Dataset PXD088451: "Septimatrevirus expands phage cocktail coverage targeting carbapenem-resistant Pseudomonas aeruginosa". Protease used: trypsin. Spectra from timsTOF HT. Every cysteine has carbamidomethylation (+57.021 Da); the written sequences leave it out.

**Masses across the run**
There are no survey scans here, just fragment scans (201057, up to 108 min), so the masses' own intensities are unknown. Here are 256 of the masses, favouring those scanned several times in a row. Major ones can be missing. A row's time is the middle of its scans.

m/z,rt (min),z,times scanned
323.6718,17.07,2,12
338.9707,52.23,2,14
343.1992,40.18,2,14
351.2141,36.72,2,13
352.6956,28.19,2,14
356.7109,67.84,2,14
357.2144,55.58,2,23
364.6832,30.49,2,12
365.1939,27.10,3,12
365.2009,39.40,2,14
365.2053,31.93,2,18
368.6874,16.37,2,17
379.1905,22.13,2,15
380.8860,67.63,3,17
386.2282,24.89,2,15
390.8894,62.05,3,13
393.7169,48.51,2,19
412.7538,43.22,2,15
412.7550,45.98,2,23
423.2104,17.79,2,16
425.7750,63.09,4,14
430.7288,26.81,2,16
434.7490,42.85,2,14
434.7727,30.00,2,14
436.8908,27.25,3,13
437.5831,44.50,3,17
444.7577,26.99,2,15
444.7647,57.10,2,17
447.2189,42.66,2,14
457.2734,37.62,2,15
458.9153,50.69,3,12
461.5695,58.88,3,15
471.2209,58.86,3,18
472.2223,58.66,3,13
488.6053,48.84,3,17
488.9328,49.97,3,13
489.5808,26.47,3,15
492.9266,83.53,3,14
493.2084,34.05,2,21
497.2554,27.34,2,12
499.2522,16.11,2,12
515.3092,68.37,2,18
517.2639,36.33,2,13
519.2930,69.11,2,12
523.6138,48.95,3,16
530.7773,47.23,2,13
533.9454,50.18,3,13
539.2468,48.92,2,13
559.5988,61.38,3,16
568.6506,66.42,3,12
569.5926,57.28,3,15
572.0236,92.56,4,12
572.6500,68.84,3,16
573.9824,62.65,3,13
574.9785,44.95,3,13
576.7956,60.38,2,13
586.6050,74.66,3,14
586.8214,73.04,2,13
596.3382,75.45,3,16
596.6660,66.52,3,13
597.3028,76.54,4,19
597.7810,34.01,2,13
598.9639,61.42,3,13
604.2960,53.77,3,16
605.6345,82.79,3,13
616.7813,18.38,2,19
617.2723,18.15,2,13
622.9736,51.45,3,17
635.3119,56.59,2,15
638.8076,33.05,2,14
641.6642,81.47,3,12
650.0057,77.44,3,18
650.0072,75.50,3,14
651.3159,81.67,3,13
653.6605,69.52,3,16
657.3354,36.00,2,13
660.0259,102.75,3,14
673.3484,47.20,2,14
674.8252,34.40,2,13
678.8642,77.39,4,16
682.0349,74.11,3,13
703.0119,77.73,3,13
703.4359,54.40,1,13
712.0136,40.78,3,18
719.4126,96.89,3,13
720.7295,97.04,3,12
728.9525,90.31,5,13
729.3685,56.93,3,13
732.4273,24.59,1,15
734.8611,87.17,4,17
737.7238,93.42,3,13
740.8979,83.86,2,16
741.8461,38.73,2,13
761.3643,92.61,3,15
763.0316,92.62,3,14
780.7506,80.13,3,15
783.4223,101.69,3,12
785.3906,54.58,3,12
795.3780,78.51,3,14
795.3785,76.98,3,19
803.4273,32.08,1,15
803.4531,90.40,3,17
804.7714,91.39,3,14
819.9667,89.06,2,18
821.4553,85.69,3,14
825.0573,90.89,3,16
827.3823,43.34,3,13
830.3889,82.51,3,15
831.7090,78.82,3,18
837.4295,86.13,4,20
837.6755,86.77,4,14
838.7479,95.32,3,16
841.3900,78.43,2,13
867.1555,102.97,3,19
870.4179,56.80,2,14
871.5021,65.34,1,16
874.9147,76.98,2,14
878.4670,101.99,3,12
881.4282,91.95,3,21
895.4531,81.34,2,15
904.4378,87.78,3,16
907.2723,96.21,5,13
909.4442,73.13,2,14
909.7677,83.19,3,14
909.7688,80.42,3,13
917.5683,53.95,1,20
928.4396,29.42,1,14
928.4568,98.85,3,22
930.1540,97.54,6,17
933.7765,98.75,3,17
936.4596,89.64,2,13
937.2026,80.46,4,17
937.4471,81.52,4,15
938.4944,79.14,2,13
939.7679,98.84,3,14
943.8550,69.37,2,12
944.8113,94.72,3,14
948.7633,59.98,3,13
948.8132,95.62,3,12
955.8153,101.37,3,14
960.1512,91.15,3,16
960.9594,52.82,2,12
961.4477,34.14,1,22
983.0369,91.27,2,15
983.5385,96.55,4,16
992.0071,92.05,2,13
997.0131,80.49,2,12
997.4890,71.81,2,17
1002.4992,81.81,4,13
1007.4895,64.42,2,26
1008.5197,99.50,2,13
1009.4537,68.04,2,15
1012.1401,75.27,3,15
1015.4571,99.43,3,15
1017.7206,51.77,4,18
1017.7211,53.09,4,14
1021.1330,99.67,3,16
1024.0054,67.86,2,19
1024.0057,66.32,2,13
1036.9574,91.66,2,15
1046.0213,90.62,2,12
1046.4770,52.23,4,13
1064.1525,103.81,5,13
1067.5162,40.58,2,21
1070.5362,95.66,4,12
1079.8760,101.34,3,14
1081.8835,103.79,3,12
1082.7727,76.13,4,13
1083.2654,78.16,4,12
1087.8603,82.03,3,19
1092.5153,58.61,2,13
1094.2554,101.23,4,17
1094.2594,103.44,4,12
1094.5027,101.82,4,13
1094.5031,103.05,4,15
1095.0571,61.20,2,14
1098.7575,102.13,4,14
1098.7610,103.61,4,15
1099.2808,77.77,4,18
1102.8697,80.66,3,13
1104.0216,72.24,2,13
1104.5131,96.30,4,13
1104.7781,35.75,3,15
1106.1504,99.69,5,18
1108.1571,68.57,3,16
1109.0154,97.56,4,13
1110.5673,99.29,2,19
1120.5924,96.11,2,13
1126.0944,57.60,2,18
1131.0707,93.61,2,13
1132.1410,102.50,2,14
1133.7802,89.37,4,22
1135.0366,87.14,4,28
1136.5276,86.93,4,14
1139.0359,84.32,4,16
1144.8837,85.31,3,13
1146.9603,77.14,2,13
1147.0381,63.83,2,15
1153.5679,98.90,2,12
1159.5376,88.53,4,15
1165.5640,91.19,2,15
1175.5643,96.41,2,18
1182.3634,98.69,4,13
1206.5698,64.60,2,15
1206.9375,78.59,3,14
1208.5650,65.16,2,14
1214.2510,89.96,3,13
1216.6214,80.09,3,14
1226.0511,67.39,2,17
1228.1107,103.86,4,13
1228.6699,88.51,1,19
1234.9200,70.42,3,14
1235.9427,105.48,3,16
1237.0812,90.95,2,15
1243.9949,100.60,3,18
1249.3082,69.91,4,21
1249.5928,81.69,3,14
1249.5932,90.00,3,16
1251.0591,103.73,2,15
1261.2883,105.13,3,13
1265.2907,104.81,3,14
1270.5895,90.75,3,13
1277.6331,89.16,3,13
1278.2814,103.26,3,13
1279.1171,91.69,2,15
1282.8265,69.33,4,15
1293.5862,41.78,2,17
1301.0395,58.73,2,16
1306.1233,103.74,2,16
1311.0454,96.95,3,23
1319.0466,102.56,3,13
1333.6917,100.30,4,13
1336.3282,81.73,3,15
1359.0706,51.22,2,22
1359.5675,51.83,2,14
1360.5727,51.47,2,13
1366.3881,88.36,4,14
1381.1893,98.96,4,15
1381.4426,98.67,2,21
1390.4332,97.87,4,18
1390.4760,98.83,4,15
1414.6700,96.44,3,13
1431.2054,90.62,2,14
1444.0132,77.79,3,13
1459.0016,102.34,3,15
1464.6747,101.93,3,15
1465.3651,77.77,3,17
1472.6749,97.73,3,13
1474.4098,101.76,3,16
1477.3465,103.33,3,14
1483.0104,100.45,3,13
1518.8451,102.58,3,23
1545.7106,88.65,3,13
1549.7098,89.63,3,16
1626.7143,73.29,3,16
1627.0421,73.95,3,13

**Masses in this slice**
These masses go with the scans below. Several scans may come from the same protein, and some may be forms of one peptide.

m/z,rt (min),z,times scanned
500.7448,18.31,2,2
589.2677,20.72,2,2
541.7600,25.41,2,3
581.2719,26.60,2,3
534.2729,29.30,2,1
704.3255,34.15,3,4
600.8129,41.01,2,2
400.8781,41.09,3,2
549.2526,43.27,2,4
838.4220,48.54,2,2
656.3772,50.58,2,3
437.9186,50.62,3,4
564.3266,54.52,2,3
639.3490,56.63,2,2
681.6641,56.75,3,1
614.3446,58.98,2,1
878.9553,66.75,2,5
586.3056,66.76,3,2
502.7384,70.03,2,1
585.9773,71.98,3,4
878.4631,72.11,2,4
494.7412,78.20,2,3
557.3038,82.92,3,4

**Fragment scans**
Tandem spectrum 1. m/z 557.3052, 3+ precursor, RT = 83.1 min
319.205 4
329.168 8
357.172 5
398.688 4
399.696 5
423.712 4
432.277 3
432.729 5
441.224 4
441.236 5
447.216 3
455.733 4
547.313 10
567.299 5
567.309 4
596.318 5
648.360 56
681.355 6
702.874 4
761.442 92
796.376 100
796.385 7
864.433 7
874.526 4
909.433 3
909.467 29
Peak assignments:
| m/z | ion |
|---|---|
| 648.360 | y5 |
| 761.442 | y6 |
| 874.526 | y7 |
| 681.355 | b6 |
| 796.376 | b7 |
| 398.688 | b7^2 |
| 909.467 | b8 |
Sequences that fit:
- MGELHLDIIVDRMK (confidence 60%)

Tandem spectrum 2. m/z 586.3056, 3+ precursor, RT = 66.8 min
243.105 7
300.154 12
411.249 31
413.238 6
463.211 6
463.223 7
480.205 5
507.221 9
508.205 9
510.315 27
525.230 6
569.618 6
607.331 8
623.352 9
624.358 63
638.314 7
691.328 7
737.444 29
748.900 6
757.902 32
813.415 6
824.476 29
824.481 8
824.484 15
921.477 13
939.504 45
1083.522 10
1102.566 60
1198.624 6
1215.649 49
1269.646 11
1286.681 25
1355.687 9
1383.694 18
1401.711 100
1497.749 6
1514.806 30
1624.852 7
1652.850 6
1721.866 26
Peak assignments:
| m/z | ion |
|---|---|
| 411.249 | y3 |
| 510.315 | y4 |
| 624.358 | y5 |
| 737.444 | y6 |
| 824.476 | y7 |
| 939.504 | y8 |
| 1102.566 | y9 |
| 1215.649 | y10 |
| 1286.681 | y11 |
| 1401.711 | y12 |
| 1514.806 | y13 |
| 757.902 | y13^2 |
| 243.105 | b2 |
| 607.331 | y5-NH3 |
| 1198.624 | y10-NH3 |
| 1269.646 | y11-NH3 |
| 1383.694 | y12-H2O |
| 748.900 | y13-H2O^2 |
| 1624.852 | y14-H2O |
| 813.415 | y14-NH3^2 |
| 525.230 | b5-NH3 |
| 638.314 | b6-NH3 |
| 300.154 | int. LN(deam)A |
| 413.238 | int. LN(deam)AL |
| 463.223 | int. N(deam)ALY |
Sequences that fit:
- NQLN(deam)ALYDSLNVVHR (confidence 95%)

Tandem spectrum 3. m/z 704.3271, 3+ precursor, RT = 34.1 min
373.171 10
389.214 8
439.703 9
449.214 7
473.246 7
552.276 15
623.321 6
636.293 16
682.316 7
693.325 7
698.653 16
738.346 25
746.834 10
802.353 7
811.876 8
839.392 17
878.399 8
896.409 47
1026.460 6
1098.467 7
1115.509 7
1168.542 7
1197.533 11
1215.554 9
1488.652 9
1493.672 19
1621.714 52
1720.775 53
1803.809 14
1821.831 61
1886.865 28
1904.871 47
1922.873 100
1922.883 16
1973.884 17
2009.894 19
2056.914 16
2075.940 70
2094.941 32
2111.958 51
Peak assignments:
| m/z | ion |
|---|---|
| 389.214 | y3 |
| 552.276 | y4 |
| 623.321 | y5 |
| 738.346 | y6 |
| 839.392 | y7 |
| 896.409 | y8 |
| 1197.533 | y11 |
| 746.834 | y14^2 |
| 1621.714 | y15 |
| 1720.775 | y16 |
| 1821.831 | y17 |
| 1922.873 | y18 |
| 2009.894 | y19 |
| 1215.554 | b12 |
| 1488.652 | b15 |
| 878.399 | y8-H2O |
| 439.703 | y8-H2O^2 |
| 802.353 | y15-H2O^2 |
| 1803.809 | y17-H2O |
| 1904.871 | y18-H2O |
| 373.171 | b4-H2O |
| 1098.467 | b11-H2O |
| 698.653 | precursor-NH3^3 |
Sequences that fit:
- TSTTVEGHTDSVGTDAYNQK (confidence 99%)

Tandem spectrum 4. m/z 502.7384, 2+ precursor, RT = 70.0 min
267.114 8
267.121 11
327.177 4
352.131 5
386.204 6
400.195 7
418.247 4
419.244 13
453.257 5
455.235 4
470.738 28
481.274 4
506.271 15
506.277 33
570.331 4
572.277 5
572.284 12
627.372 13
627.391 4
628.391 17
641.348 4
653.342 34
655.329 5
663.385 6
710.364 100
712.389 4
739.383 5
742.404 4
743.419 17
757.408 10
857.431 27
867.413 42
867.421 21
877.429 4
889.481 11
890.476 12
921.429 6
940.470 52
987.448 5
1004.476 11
Peak assignments:
| m/z | ion |
|---|---|
| 419.244 | y3 |
| 506.277 | y4 |
| 653.342 | y5 |
| 327.177 | y5^2 |
| 710.364 | y6 |
| 857.431 | y7 |
| 352.131 | b3 |
| 267.114 | a2 |
| 470.738 | precursor-CH4SO^2 |
Sequences that fit:
- M(ox)FGFSIMR (confidence 99%)

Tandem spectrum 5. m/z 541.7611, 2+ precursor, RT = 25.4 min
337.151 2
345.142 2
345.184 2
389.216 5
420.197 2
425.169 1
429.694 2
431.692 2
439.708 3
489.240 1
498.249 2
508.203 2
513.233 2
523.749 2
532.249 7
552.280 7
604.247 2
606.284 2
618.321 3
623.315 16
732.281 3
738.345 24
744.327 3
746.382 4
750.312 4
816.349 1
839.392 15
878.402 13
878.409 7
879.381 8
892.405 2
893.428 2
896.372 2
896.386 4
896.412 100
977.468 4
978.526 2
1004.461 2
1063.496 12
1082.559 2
Relative to scan 3, this peptide measures about 1028.45 Da lighter. Shared peaks include that scan's y3, y4, y5, y6, y7 and y8.
Peak assignments:
| m/z | ion |
|---|---|
| 389.216 | y3 |
| 552.280 | y4 |
| 623.315 | y5 |
| 738.345 | y6 |
| 839.392 | y7 |
| 420.197 | y7^2 |
| 896.412 | y8 |
| 498.249 | y9^2 |
| 606.284 | y5-NH3 |
| 878.402 | y8-H2O |
| 879.381 | y8-NH3 |
| 439.708 | y8-H2O^2 |
| 977.468 | y9-H2O |
| 489.240 | y9-H2O^2 |
| 513.233 | b6-H2O |
| 345.142 | int. GTDA |
Sequences that fit:
- SVGTDAYNQK (confidence 99%)

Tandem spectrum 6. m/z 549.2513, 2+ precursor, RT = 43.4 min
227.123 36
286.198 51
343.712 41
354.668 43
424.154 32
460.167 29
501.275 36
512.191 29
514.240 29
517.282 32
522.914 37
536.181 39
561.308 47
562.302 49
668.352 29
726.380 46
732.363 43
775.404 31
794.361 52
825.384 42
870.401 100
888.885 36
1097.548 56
Peak assignments: none made
Sequences that fit: not identified

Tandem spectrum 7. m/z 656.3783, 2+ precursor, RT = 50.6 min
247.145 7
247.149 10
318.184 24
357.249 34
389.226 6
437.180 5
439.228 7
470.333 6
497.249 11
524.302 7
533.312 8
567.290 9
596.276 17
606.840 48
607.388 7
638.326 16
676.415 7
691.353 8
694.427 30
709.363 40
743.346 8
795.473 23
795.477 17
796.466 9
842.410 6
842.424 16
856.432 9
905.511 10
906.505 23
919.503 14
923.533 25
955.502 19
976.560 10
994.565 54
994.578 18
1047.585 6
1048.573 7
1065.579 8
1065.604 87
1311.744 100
Peak assignments:
| m/z | ion |
|---|---|
| 357.249 | y3 |
| 470.333 | y4 |
| 607.388 | y5 |
| 694.427 | y6 |
| 795.473 | y7 |
| 923.533 | y8 |
| 994.565 | y9 |
| 1065.604 | y10 |
| 533.312 | y10^2 |
| 606.840 | y11^2 |
| 247.145 | b2 |
| 318.184 | b3 |
| 389.226 | b4 |
| 842.410 | b8 |
| 955.502 | b9 |
| 676.415 | y6-H2O |
| 905.511 | y8-H2O |
| 906.505 | y8-NH3 |
| 976.560 | y9-H2O |
| 1047.585 | y10-H2O |
| 1048.573 | y10-NH3 |
| 524.302 | y10-H2O^2 |
| 1311.744 | precursor |
| 439.228 | int. TSHL |
Sequences that fit:
- VFAAQTSHLPLK (confidence 99%)

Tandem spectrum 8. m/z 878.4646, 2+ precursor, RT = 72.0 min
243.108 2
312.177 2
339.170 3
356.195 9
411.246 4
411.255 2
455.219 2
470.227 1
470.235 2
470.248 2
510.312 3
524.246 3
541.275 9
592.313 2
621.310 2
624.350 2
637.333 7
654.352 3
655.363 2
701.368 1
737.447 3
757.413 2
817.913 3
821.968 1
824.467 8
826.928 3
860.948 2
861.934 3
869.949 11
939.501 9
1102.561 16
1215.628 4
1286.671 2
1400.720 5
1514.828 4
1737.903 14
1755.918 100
Against scan 2, this peptide measures about 0.98 Da lighter. The peaks in common include scan 2's y4, y5, y6, y7, y8, y9, y10 and y11. Shifted by that mass, divided by the ion's charge: scan 2's y12 to 1400.720, y13^2 to 757.413.
Peak assignments:
| m/z | ion |
|---|---|
| 312.177 | y2 |
| 411.246 | y3 |
| 510.312 | y4 |
| 624.350 | y5 |
| 737.447 | y6 |
| 824.467 | y7 |
| 939.501 | y8 |
| 470.248 | y8^2 |
| 1102.561 | y9 |
| 1215.628 | y10 |
| 1286.671 | y11 |
| 1400.720 | y12 |
| 757.413 | y13^2 |
| 243.108 | b2 |
| 356.195 | b3 |
| 470.235 | b4 |
| 541.275 | b5 |
| 654.352 | b6 |
| 339.170 | b3-NH3 |
| 524.246 | b5-NH3 |
| 637.333 | b6-NH3 |
| 869.949 | precursor-NH3^2 |
| 1755.918 | precursor |
Sequences that fit:
- NQLNALYDSLNVVHR (confidence 99%)

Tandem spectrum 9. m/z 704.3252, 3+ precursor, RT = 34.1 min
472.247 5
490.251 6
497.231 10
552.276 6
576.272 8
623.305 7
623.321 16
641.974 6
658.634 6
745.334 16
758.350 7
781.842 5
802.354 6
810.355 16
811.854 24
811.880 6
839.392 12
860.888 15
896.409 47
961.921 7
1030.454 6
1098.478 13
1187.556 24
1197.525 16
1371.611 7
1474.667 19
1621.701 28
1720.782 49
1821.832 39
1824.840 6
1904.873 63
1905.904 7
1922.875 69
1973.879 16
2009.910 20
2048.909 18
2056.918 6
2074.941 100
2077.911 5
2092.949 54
Same precursor as scan 3 and at about the same time. Shared peaks include scan 3's y7, y8, y11, y15, y16, y17, y18 and y19.
Peak assignments:
| m/z | ion |
|---|---|
| 552.276 | y4 |
| 623.321 | y5 |
| 839.392 | y7 |
| 896.409 | y8 |
| 1197.525 | y11 |
| 1621.701 | y15 |
| 1720.782 | y16 |
| 860.888 | y16^2 |
| 1821.832 | y17 |
| 1922.875 | y18 |
| 2009.910 | y19 |
| 490.251 | b5 |
| 1474.667 | y14-H2O |
| 802.354 | y15-H2O^2 |
| 1904.873 | y18-H2O |
| 472.247 | b5-H2O |
| 1098.478 | b11-H2O |
Sequences that fit:
- TSTTVEGHTDSVGTDAYNQK (confidence 99%)

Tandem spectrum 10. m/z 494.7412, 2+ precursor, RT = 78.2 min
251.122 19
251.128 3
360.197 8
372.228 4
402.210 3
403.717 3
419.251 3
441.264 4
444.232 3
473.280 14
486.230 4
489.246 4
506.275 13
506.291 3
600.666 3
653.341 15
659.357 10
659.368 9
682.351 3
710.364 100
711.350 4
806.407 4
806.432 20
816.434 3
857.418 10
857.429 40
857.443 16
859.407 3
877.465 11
Relative to scan 4, the neutral mass is about 15.99 Da lighter. Recurring here: scan 4's y3, y4, y5, y6 and y7.
Peak assignments:
| m/z | ion |
|---|---|
| 419.251 | y3 |
| 506.275 | y4 |
| 653.341 | y5 |
| 710.364 | y6 |
| 857.429 | y7 |
| 402.210 | y3-NH3 |
| 489.246 | y4-NH3 |
| 251.122 | a2 |
| 486.230 | precursor-NH3^2 |
Sequences that fit:
- MFGFSIMR (confidence 99%)

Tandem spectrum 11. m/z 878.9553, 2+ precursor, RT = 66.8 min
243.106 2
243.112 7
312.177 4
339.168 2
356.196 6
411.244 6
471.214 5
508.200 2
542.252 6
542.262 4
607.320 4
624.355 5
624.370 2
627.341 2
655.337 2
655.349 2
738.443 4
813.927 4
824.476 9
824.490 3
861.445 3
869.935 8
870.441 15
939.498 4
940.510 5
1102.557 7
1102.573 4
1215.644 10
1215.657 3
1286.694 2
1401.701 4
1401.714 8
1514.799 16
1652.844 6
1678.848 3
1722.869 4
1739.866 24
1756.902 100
Same neutral mass as scan 2, in a different charge state and at about the same time. Recurring here: that scan's y5, y7, y8, y9, y10, y11, y12 and y13.
Peak assignments:
| m/z | ion |
|---|---|
| 312.177 | y2 |
| 411.244 | y3 |
| 624.355 | y5 |
| 824.476 | y7 |
| 939.498 | y8 |
| 1102.557 | y9 |
| 1215.644 | y10 |
| 1286.694 | y11 |
| 1401.714 | y12 |
| 1514.799 | y13 |
| 243.112 | b2 |
| 356.196 | b3 |
| 471.214 | b4 |
| 542.252 | b5 |
| 655.337 | b6 |
| 607.320 | y5-NH3 |
| 339.168 | b3-NH3 |
| 627.341 | a6 |
| 869.935 | precursor-H2O^2 |
| 870.441 | precursor-NH3^2 |
| 1756.902 | precursor |
Sequences that fit:
- NQLN(deam)ALYDSLNVVHR (confidence 99%)

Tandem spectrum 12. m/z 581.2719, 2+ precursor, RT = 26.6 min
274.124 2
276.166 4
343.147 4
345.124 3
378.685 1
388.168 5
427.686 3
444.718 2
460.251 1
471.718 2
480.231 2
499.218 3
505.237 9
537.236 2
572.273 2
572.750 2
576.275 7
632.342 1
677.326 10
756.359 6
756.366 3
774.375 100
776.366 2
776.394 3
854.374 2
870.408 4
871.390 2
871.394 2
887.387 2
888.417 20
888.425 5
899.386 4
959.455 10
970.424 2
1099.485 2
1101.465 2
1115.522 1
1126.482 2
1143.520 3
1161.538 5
Peak assignments:
| m/z | ion |
|---|---|
| 276.166 | y2 |
| 505.237 | y4 |
| 576.275 | y5 |
| 677.326 | y6 |
| 774.375 | y7 |
| 888.417 | y8 |
| 444.718 | y8^2 |
| 959.455 | y9 |
| 480.231 | y9^2 |
| 274.124 | b3 |
| 388.168 | b4 |
| 756.366 | y7-H2O |
| 378.685 | y7-H2O^2 |
| 870.408 | y8-H2O |
| 871.390 | y8-NH3 |
| 471.718 | y9-NH3^2 |
| 537.236 | y10-NH3^2 |
| 572.273 | precursor-H2O^2 |
| 572.750 | precursor-NH3^2 |
| 1161.538 | precursor |
| 499.218 | int. PTAND |
Sequences that fit:
- AMANPTANDTR (confidence 99%)

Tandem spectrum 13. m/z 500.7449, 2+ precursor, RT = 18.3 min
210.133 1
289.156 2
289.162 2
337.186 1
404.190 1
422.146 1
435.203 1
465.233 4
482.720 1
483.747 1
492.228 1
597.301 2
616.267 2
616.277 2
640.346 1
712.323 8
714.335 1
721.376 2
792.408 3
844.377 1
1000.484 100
Peak assignments:
| m/z | ion |
|---|---|
| 289.162 | y2 |
| 404.190 | y3 |
| 616.267 | y5 |
| 597.301 | b5 |
| 712.323 | b6 |
| 492.228 | precursor-NH3^2 |
| 1000.484 | precursor |
Sequences that fit:
- VERPDDNR (confidence 70%)

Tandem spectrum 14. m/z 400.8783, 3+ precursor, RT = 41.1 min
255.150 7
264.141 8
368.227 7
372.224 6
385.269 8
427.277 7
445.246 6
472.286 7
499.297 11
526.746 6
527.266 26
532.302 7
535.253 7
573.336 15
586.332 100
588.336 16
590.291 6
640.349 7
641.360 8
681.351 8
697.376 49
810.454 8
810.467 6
Peak assignments:
| m/z | ion |
|---|---|
| 527.266 | y4 |
| 640.349 | y5 |
| 697.376 | y6 |
| 810.454 | y7 |
Sequences that fit:
- TAMSLGLSHQR (confidence 90%)

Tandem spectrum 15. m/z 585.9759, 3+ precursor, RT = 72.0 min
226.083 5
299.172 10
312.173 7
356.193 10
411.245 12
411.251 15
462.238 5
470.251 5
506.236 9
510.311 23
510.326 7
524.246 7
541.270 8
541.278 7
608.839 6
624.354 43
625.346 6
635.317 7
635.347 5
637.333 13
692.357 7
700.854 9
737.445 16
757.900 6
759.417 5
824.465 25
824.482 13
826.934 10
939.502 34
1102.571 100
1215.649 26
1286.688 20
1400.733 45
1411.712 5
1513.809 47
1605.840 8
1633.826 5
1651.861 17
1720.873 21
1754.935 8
Same neutral mass as scan 8, at another charge and at about the same time. The peaks in common include scan 8's y6, y7, y8, y8^2, y9, y10, y11 and y12.
Peak assignments:
| m/z | ion |
|---|---|
| 312.173 | y2 |
| 411.245 | y3 |
| 510.311 | y4 |
| 624.354 | y5 |
| 737.445 | y6 |
| 824.482 | y7 |
| 939.502 | y8 |
| 470.251 | y8^2 |
| 1102.571 | y9 |
| 1215.649 | y10 |
| 1286.688 | y11 |
| 1400.733 | y12 |
| 700.854 | y12^2 |
| 1513.809 | y13 |
| 356.193 | b3 |
| 541.270 | b5 |
| 692.357 | y12-NH3^2 |
| 226.083 | b2-NH3 |
| 524.246 | b5-NH3 |
| 637.333 | b6-NH3 |
| 299.172 | int. LNA |
| 462.238 | int. NALY |
Sequences that fit:
- NQLNALYDSLNVVHR (confidence 99%)

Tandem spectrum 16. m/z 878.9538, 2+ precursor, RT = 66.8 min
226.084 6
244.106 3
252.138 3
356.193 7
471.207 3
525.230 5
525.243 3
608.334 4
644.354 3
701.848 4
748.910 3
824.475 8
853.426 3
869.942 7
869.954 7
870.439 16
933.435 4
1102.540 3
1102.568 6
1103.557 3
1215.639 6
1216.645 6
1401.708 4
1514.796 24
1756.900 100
The same neutral mass as scan 2, at another charge and at about the same time. Recurring here: scan 2's y7, y9, y10, y12 and y13.
Peak assignments:
| m/z | ion |
|---|---|
| 824.475 | y7 |
| 1102.568 | y9 |
| 1215.639 | y10 |
| 608.334 | y10^2 |
| 1401.708 | y12 |
| 1514.796 | y13 |
| 356.193 | b3 |
| 933.435 | b8 |
| 748.910 | y13-H2O^2 |
| 226.084 | b2-NH3 |
| 525.230 | b5-NH3 |
| 869.942 | precursor-H2O^2 |
| 870.439 | precursor-NH3^2 |
| 1756.900 | precursor |
| 1216.645 | y10 isotope |
Sequences that fit:
- NQLN(deam)ALYDSLNVVHR (confidence 85%)

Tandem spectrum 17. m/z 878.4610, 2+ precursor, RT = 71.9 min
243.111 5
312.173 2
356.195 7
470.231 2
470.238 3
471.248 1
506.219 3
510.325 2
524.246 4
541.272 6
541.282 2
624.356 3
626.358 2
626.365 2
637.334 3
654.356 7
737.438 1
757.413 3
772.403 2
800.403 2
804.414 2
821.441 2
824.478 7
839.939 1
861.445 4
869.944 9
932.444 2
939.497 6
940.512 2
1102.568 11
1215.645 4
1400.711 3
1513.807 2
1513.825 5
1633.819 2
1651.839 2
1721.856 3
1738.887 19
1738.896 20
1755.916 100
The same neutral mass as scan 15, in a different charge state and at about the same time. Recurring here: that scan's y5, y6, y7, y8, y9, y10, y12 and y13.
Peak assignments:
| m/z | ion |
|---|---|
| 312.173 | y2 |
| 510.325 | y4 |
| 624.356 | y5 |
| 737.438 | y6 |
| 824.478 | y7 |
| 939.497 | y8 |
| 1102.568 | y9 |
| 1215.645 | y10 |
| 1400.711 | y12 |
| 1513.807 | y13 |
| 757.413 | y13^2 |
| 821.441 | y14^2 |
| 243.111 | b2 |
| 356.195 | b3 |
| 470.238 | b4 |
| 541.272 | b5 |
| 654.356 | b6 |
| 932.444 | b8 |
| 524.246 | b5-NH3 |
| 637.334 | b6-NH3 |
| 800.403 | b7-NH3 |
| 626.358 | a6 |
| 869.944 | precursor-NH3^2 |
| 1755.916 | precursor |
Sequences that fit:
- NQLNALYDSLNVVHR (confidence 99%)

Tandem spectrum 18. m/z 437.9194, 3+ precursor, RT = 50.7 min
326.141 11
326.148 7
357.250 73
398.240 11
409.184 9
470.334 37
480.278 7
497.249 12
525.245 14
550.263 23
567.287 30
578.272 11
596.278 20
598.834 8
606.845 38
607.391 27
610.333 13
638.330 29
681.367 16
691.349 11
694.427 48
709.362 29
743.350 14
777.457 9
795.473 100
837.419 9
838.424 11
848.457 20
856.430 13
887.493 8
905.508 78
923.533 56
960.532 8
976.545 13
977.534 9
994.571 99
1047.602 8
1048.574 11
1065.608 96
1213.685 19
Same neutral mass as scan 7, in a different charge state and at about the same time. The peaks in common include that scan's y4, y5, y6, y7, y8, y9, y10 and y11^2.
Peak assignments:
| m/z | ion |
|---|---|
| 357.250 | y3 |
| 470.334 | y4 |
| 607.391 | y5 |
| 694.427 | y6 |
| 795.473 | y7 |
| 398.240 | y7^2 |
| 923.533 | y8 |
| 994.571 | y9 |
| 1065.608 | y10 |
| 606.845 | y11^2 |
| 777.457 | y7-H2O |
| 1047.602 | y10-H2O |
| 1048.574 | y10-NH3 |
| 326.148 | int. TSH |
Sequences that fit:
- VFAAQTSHLPLK (confidence 99%)

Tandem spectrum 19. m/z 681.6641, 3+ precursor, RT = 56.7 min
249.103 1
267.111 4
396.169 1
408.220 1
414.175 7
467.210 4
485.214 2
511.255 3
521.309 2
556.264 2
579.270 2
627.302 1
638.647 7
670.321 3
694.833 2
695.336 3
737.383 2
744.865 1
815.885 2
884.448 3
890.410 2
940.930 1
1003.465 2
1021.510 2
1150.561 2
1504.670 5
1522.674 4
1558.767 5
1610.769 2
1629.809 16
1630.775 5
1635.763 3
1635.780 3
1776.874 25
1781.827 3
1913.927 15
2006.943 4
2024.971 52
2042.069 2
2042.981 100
Peak assignments:
| m/z | ion |
|---|---|
| 408.220 | y3 |
| 521.309 | y4 |
| 737.383 | y6 |
| 884.448 | y7 |
| 1021.510 | y8 |
| 511.255 | y8^2 |
| 1150.561 | y9 |
| 694.833 | y11^2 |
| 1558.767 | y13 |
| 1629.809 | y14 |
| 1776.874 | y15 |
| 1913.927 | y16 |
| 638.647 | y16^3 |
| 267.111 | b2 |
| 414.175 | b3 |
| 485.214 | b4 |
| 1522.674 | b13 |
| 1635.763 | b14 |
| 249.103 | b2-H2O |
| 396.169 | b3-H2O |
| 467.210 | b4-H2O |
| 1504.670 | b13-H2O |
| 2042.981 | precursor |
| 695.336 | y11^2 isotope |
Sequences that fit:
- EHFAAVTHEHFSEIFNK (confidence 99%)

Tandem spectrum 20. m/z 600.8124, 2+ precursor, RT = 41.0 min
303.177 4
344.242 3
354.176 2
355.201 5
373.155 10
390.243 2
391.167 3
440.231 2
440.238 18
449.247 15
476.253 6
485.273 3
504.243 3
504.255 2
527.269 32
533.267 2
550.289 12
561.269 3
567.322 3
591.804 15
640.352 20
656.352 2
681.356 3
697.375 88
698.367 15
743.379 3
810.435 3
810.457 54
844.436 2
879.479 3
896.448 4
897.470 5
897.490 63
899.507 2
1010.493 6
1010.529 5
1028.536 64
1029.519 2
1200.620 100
The same neutral mass as scan 14, at another charge and at about the same time. Recurring here: scan 14's y4, y5, y6 and y7.
Peak assignments:
| m/z | ion |
|---|---|
| 303.177 | y2 |
| 440.238 | y3 |
| 527.269 | y4 |
| 640.352 | y5 |
| 697.375 | y6 |
| 810.457 | y7 |
| 897.490 | y8 |
| 449.247 | y8^2 |
| 1028.536 | y9 |
| 550.289 | y10^2 |
| 391.167 | b4 |
| 504.243 | b5 |
| 561.269 | b6 |
| 879.479 | y8-H2O |
| 1010.529 | y9-H2O |
| 373.155 | b4-H2O |
| 656.352 | b7-H2O |
| 743.379 | b8-H2O |
| 476.253 | a5 |
| 591.804 | precursor-H2O^2 |
| 1200.620 | precursor |
Sequences that fit:
- TAMSLGLSHQR (confidence 99%)

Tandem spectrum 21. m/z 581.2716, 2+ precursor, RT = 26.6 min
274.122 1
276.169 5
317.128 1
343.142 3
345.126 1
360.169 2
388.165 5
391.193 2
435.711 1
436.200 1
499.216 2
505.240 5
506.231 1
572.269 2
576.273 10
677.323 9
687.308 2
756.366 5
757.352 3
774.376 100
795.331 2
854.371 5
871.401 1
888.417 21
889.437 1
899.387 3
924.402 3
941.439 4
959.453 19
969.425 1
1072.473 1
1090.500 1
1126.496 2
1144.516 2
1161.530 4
Same precursor as scan 12 and at about the same time. Shared peaks include that scan's b4, y2, y4, y5, y6, y7, y8 and y9.
Peak assignments:
| m/z | ion |
|---|---|
| 276.169 | y2 |
| 391.193 | y3 |
| 505.240 | y4 |
| 576.273 | y5 |
| 677.323 | y6 |
| 774.376 | y7 |
| 888.417 | y8 |
| 959.453 | y9 |
| 1090.500 | y10 |
| 274.122 | b3 |
| 388.165 | b4 |
| 756.366 | y7-H2O |
| 757.352 | y7-NH3 |
| 871.401 | y8-NH3 |
| 435.711 | y8-H2O^2 |
| 436.200 | y8-NH3^2 |
| 941.439 | y9-H2O |
| 1072.473 | y10-H2O |
| 969.425 | b10-H2O |
| 360.169 | a4 |
| 572.269 | precursor-H2O^2 |
| 1161.530 | precursor |
| 317.128 | int. MAN |
| 499.216 | int. PTAND |
Sequences that fit:
- AMANPTANDTR (confidence 99%)

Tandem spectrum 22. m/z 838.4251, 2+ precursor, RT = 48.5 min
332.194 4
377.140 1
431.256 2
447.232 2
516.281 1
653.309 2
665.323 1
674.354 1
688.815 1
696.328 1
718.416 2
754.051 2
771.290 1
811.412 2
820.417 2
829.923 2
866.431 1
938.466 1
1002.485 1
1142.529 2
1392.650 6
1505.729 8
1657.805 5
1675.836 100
Peak assignments:
| m/z | ion |
|---|---|
| 332.194 | y3 |
| 674.354 | y6 |
| 811.412 | y7 |
| 1142.529 | y10 |
| 653.309 | y11^2 |
| 1392.650 | y12 |
| 1505.729 | y13 |
| 1002.485 | b9 |
| 516.281 | b5-H2O |
| 1675.836 | precursor |
Sequences that fit:
- GLISYTTEHNLN(deam)GQK (confidence 90%)
- GLISYTTEHN(deam)LNGQK (confidence 10%)

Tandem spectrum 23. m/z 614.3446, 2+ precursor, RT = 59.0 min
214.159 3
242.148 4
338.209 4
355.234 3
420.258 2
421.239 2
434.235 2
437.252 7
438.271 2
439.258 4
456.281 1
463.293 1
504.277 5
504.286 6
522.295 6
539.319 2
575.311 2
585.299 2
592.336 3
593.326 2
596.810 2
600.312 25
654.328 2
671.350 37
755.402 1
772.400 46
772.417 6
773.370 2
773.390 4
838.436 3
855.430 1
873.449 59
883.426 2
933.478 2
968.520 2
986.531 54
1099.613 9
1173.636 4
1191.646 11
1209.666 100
Peak assignments:
| m/z | ion |
|---|---|
| 437.252 | y3 |
| 600.312 | y4 |
| 671.350 | y5 |
| 772.400 | y6 |
| 873.449 | y7 |
| 986.531 | y8 |
| 1099.613 | y9 |
| 242.148 | b2 |
| 355.234 | b3 |
| 456.281 | b4 |
| 654.328 | y5-NH3 |
| 855.430 | y7-H2O |
| 968.520 | y8-H2O |
| 338.209 | b3-NH3 |
| 438.271 | b4-H2O |
| 439.258 | b4-NH3 |
| 539.319 | b5-H2O |
Sequences that fit:
- QLLTTAYYVR (confidence 99%)

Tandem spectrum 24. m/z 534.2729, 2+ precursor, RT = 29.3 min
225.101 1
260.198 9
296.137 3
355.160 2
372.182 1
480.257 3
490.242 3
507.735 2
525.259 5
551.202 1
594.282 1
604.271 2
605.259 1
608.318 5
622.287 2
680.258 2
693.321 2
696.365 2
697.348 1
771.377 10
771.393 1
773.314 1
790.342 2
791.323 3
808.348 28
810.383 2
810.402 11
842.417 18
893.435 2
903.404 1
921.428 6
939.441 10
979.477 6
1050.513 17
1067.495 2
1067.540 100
Peak assignments: none made
Sequences that fit: none found

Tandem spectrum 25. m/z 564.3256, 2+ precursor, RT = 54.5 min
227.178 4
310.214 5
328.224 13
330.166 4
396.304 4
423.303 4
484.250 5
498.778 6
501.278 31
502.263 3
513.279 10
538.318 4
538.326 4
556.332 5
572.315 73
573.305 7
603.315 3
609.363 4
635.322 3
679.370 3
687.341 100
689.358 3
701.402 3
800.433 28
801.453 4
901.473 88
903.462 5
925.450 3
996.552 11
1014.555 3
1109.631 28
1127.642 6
Peak assignments:
| m/z | ion |
|---|---|
| 501.278 | y4 |
| 572.315 | y5 |
| 687.341 | y6 |
| 800.433 | y7 |
| 901.473 | y8 |
| 1014.555 | y9 |
| 227.178 | b2 |
| 328.224 | b3 |
| 556.332 | b5 |
| 484.250 | y4-NH3 |
| 996.552 | y9-H2O |
| 498.778 | y9-H2O^2 |
| 310.214 | b3-H2O |
| 423.303 | b4-H2O |
| 538.326 | b5-H2O |
| 609.363 | b6-H2O |
| 1127.642 | precursor |
| 330.166 | int. TLD |
Sequences that fit:
- LLTLDAPTQR (confidence 99%)

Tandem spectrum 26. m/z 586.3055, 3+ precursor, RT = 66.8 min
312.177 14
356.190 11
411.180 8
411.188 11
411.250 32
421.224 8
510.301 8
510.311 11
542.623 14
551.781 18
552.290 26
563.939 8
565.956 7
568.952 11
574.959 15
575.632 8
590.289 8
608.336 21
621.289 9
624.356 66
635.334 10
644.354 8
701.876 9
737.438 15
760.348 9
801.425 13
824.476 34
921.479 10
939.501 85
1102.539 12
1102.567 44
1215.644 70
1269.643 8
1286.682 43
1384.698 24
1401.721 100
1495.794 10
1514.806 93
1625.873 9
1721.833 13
Same precursor as scan 2 and at about the same time. Recurring here: that scan's y6, y7, y8, y9, y10, y11, y12 and y13.
Peak assignments:
| m/z | ion |
|---|---|
| 312.177 | y2 |
| 411.250 | y3 |
| 510.311 | y4 |
| 624.356 | y5 |
| 737.438 | y6 |
| 824.476 | y7 |
| 939.501 | y8 |
| 1102.567 | y9 |
| 551.781 | y9^2 |
| 1215.644 | y10 |
| 608.336 | y10^2 |
| 1286.682 | y11 |
| 1401.721 | y12 |
| 1514.806 | y13 |
| 356.190 | b3 |
| 921.479 | y8-H2O |
| 1269.643 | y11-NH3 |
| 635.334 | y11-NH3^2 |
| 1384.698 | y12-NH3 |
Sequences that fit:
- NQLN(deam)ALYDSLNVVHR (confidence 75%)
- N(deam)QLNALYDSLNVVHR (confidence 5%)
- NQ(deam)LNALYDSLNVVHR (confidence 5%)

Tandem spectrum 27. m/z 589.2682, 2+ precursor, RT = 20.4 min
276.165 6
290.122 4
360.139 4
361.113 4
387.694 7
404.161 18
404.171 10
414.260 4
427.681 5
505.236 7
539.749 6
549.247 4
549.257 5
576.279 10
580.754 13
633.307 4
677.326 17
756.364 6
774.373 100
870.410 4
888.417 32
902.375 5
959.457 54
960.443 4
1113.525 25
Relative to scan 12, the neutral mass is about 15.99 Da heavier. Recurring here: that scan's y2, y4, y5, y6, y7, y8 and y9. Shifted by that mass: that scan's b3 to 290.122, b4 to 404.161.
Peak assignments:
| m/z | ion |
|---|---|
| 276.165 | y2 |
| 505.236 | y4 |
| 576.279 | y5 |
| 677.326 | y6 |
| 774.373 | y7 |
| 387.694 | y7^2 |
| 888.417 | y8 |
| 959.457 | y9 |
| 290.122 | b3 |
| 404.161 | b4 |
| 902.375 | b9 |
| 756.364 | y7-H2O |
| 870.410 | y8-H2O |
| 580.754 | precursor-NH3^2 |
Sequences that fit:
- AM(ox)ANPTANDTR (confidence 99%)

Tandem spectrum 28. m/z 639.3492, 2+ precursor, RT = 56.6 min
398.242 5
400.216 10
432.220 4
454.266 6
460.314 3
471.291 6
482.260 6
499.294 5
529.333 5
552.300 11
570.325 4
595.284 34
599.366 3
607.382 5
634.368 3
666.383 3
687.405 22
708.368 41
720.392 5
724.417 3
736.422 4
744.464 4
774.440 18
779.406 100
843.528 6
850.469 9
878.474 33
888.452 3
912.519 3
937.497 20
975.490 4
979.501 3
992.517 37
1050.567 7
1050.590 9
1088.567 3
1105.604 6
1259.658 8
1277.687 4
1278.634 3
Peak assignments:
| m/z | ion |
|---|---|
| 432.220 | y3 |
| 595.284 | y4 |
| 708.368 | y5 |
| 779.406 | y6 |
| 878.474 | y7 |
| 992.517 | y8 |
| 1105.604 | y9 |
| 400.216 | b4 |
| 570.325 | b6 |
| 975.490 | y8-NH3 |
| 1088.567 | y9-NH3 |
| 482.260 | b5-NH3 |
| 666.383 | b7-NH3 |
| 1277.687 | precursor |
| 398.242 | int. ALNV |
Sequences that fit:
- TALNVALYQER (confidence 99%)
Looks chimeric with: KVEIYSPASVVSKPLATK, charge 3, m/z 639.71; its peaks: y5 529.333, b6 720.392, y7 744.464, y8 843.528

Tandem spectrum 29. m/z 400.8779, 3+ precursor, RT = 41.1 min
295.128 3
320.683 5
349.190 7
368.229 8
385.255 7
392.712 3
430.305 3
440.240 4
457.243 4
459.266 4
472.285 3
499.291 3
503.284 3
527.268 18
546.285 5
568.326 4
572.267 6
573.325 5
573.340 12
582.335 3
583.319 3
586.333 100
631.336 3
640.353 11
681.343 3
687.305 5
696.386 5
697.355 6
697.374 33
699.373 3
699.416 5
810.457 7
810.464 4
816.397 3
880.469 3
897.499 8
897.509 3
Same precursor as scan 14 and at about the same time. The peaks in common include scan 14's y4, y5, y6 and y7.
Peak assignments:
| m/z | ion |
|---|---|
| 440.240 | y3 |
| 527.268 | y4 |
| 640.353 | y5 |
| 320.683 | y5^2 |
| 697.374 | y6 |
| 349.190 | y6^2 |
| 810.457 | y7 |
| 897.499 | y8 |
| 880.469 | y8-NH3 |
Sequences that fit:
- TAMSLGLSHQR (confidence 99%)

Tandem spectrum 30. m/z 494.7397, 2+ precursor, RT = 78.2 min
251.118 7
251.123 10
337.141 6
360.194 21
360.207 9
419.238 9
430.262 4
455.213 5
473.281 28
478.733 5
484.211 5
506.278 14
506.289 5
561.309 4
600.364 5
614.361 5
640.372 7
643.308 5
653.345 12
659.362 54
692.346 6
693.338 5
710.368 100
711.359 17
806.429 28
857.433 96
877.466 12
The same precursor as scan 10 and at about the same time. Shared peaks include scan 10's y4, y5, y6 and y7.
Peak assignments:
| m/z | ion |
|---|---|
| 419.238 | y3 |
| 506.278 | y4 |
| 653.345 | y5 |
| 710.368 | y6 |
| 857.433 | y7 |
| 692.346 | y6-H2O |
| 693.338 | y6-NH3 |
| 251.123 | a2 |
Sequences that fit:
- MFGFSIMR (confidence 99%)

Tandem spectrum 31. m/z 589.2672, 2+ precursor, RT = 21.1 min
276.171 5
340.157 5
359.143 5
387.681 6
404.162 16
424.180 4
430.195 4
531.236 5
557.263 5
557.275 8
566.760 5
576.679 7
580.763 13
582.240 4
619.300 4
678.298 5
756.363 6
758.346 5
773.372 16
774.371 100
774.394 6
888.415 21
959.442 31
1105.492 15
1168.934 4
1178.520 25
Same precursor as scan 27. Recurring here: scan 27's b4, y2, y7, y8 and y9.
Peak assignments:
| m/z | ion |
|---|---|
| 276.171 | y2 |
| 774.371 | y7 |
| 888.415 | y8 |
| 959.442 | y9 |
| 404.162 | b4 |
| 756.363 | y7-H2O |
| 557.263 | precursor-CH4SO^2 |
| 580.763 | precursor-NH3^2 |
Sequences that fit:
- AM(ox)ANPTANDTR (confidence 85%)

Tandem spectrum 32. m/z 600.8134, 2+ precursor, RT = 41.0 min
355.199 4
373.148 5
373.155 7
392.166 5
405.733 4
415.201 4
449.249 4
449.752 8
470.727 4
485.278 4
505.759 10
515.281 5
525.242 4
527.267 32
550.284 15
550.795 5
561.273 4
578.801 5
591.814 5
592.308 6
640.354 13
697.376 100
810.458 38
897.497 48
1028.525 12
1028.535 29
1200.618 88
The same neutral mass as scan 29, in a different charge state and at about the same time. Recurring here: scan 29's y4, y5, y6, y7 and y8.
Peak assignments:
| m/z | ion |
|---|---|
| 527.267 | y4 |
| 640.354 | y5 |
| 697.376 | y6 |
| 810.458 | y7 |
| 405.733 | y7^2 |
| 897.497 | y8 |
| 449.249 | y8^2 |
| 1028.535 | y9 |
| 550.284 | y10^2 |
| 561.273 | b6 |
| 505.759 | y9-H2O^2 |
| 373.155 | b4-H2O |
| 591.814 | precursor-H2O^2 |
| 1200.618 | precursor |
Sequences that fit:
- TAMSLGLSHQR (confidence 99%)

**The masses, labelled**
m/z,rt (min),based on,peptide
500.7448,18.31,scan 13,VERPDDNR (uncertain)
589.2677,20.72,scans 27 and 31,AM(ox)ANPTANDTR
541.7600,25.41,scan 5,SVGTDAYNQK
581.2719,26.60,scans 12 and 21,AMANPTANDTR
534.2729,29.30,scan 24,unknown
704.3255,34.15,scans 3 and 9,TSTTVEGHTDSVGTDAYNQK
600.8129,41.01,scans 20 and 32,TAMSLGLSHQR
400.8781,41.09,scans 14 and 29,TAMSLGLSHQR
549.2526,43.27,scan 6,unknown
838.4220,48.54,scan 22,GLISYTTEHNLN(deam)GQK (site uncertain)
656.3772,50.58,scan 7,VFAAQTSHLPLK
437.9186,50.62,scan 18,VFAAQTSHLPLK
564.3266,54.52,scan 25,LLTLDAPTQR
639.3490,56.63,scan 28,TALNVALYQER
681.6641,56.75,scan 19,EHFAAVTHEHFSEIFNK
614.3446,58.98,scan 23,QLLTTAYYVR
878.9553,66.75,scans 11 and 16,NQLN(deam)ALYDSLNVVHR
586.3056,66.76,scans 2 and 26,NQLN(deam)ALYDSLNVVHR
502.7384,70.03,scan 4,M(ox)FGFSIMR
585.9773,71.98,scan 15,NQLNALYDSLNVVHR
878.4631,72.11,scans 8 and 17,NQLNALYDSLNVVHR
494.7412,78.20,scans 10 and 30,MFGFSIMR
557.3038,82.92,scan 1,MGELHLDIIVDRMK (uncertain)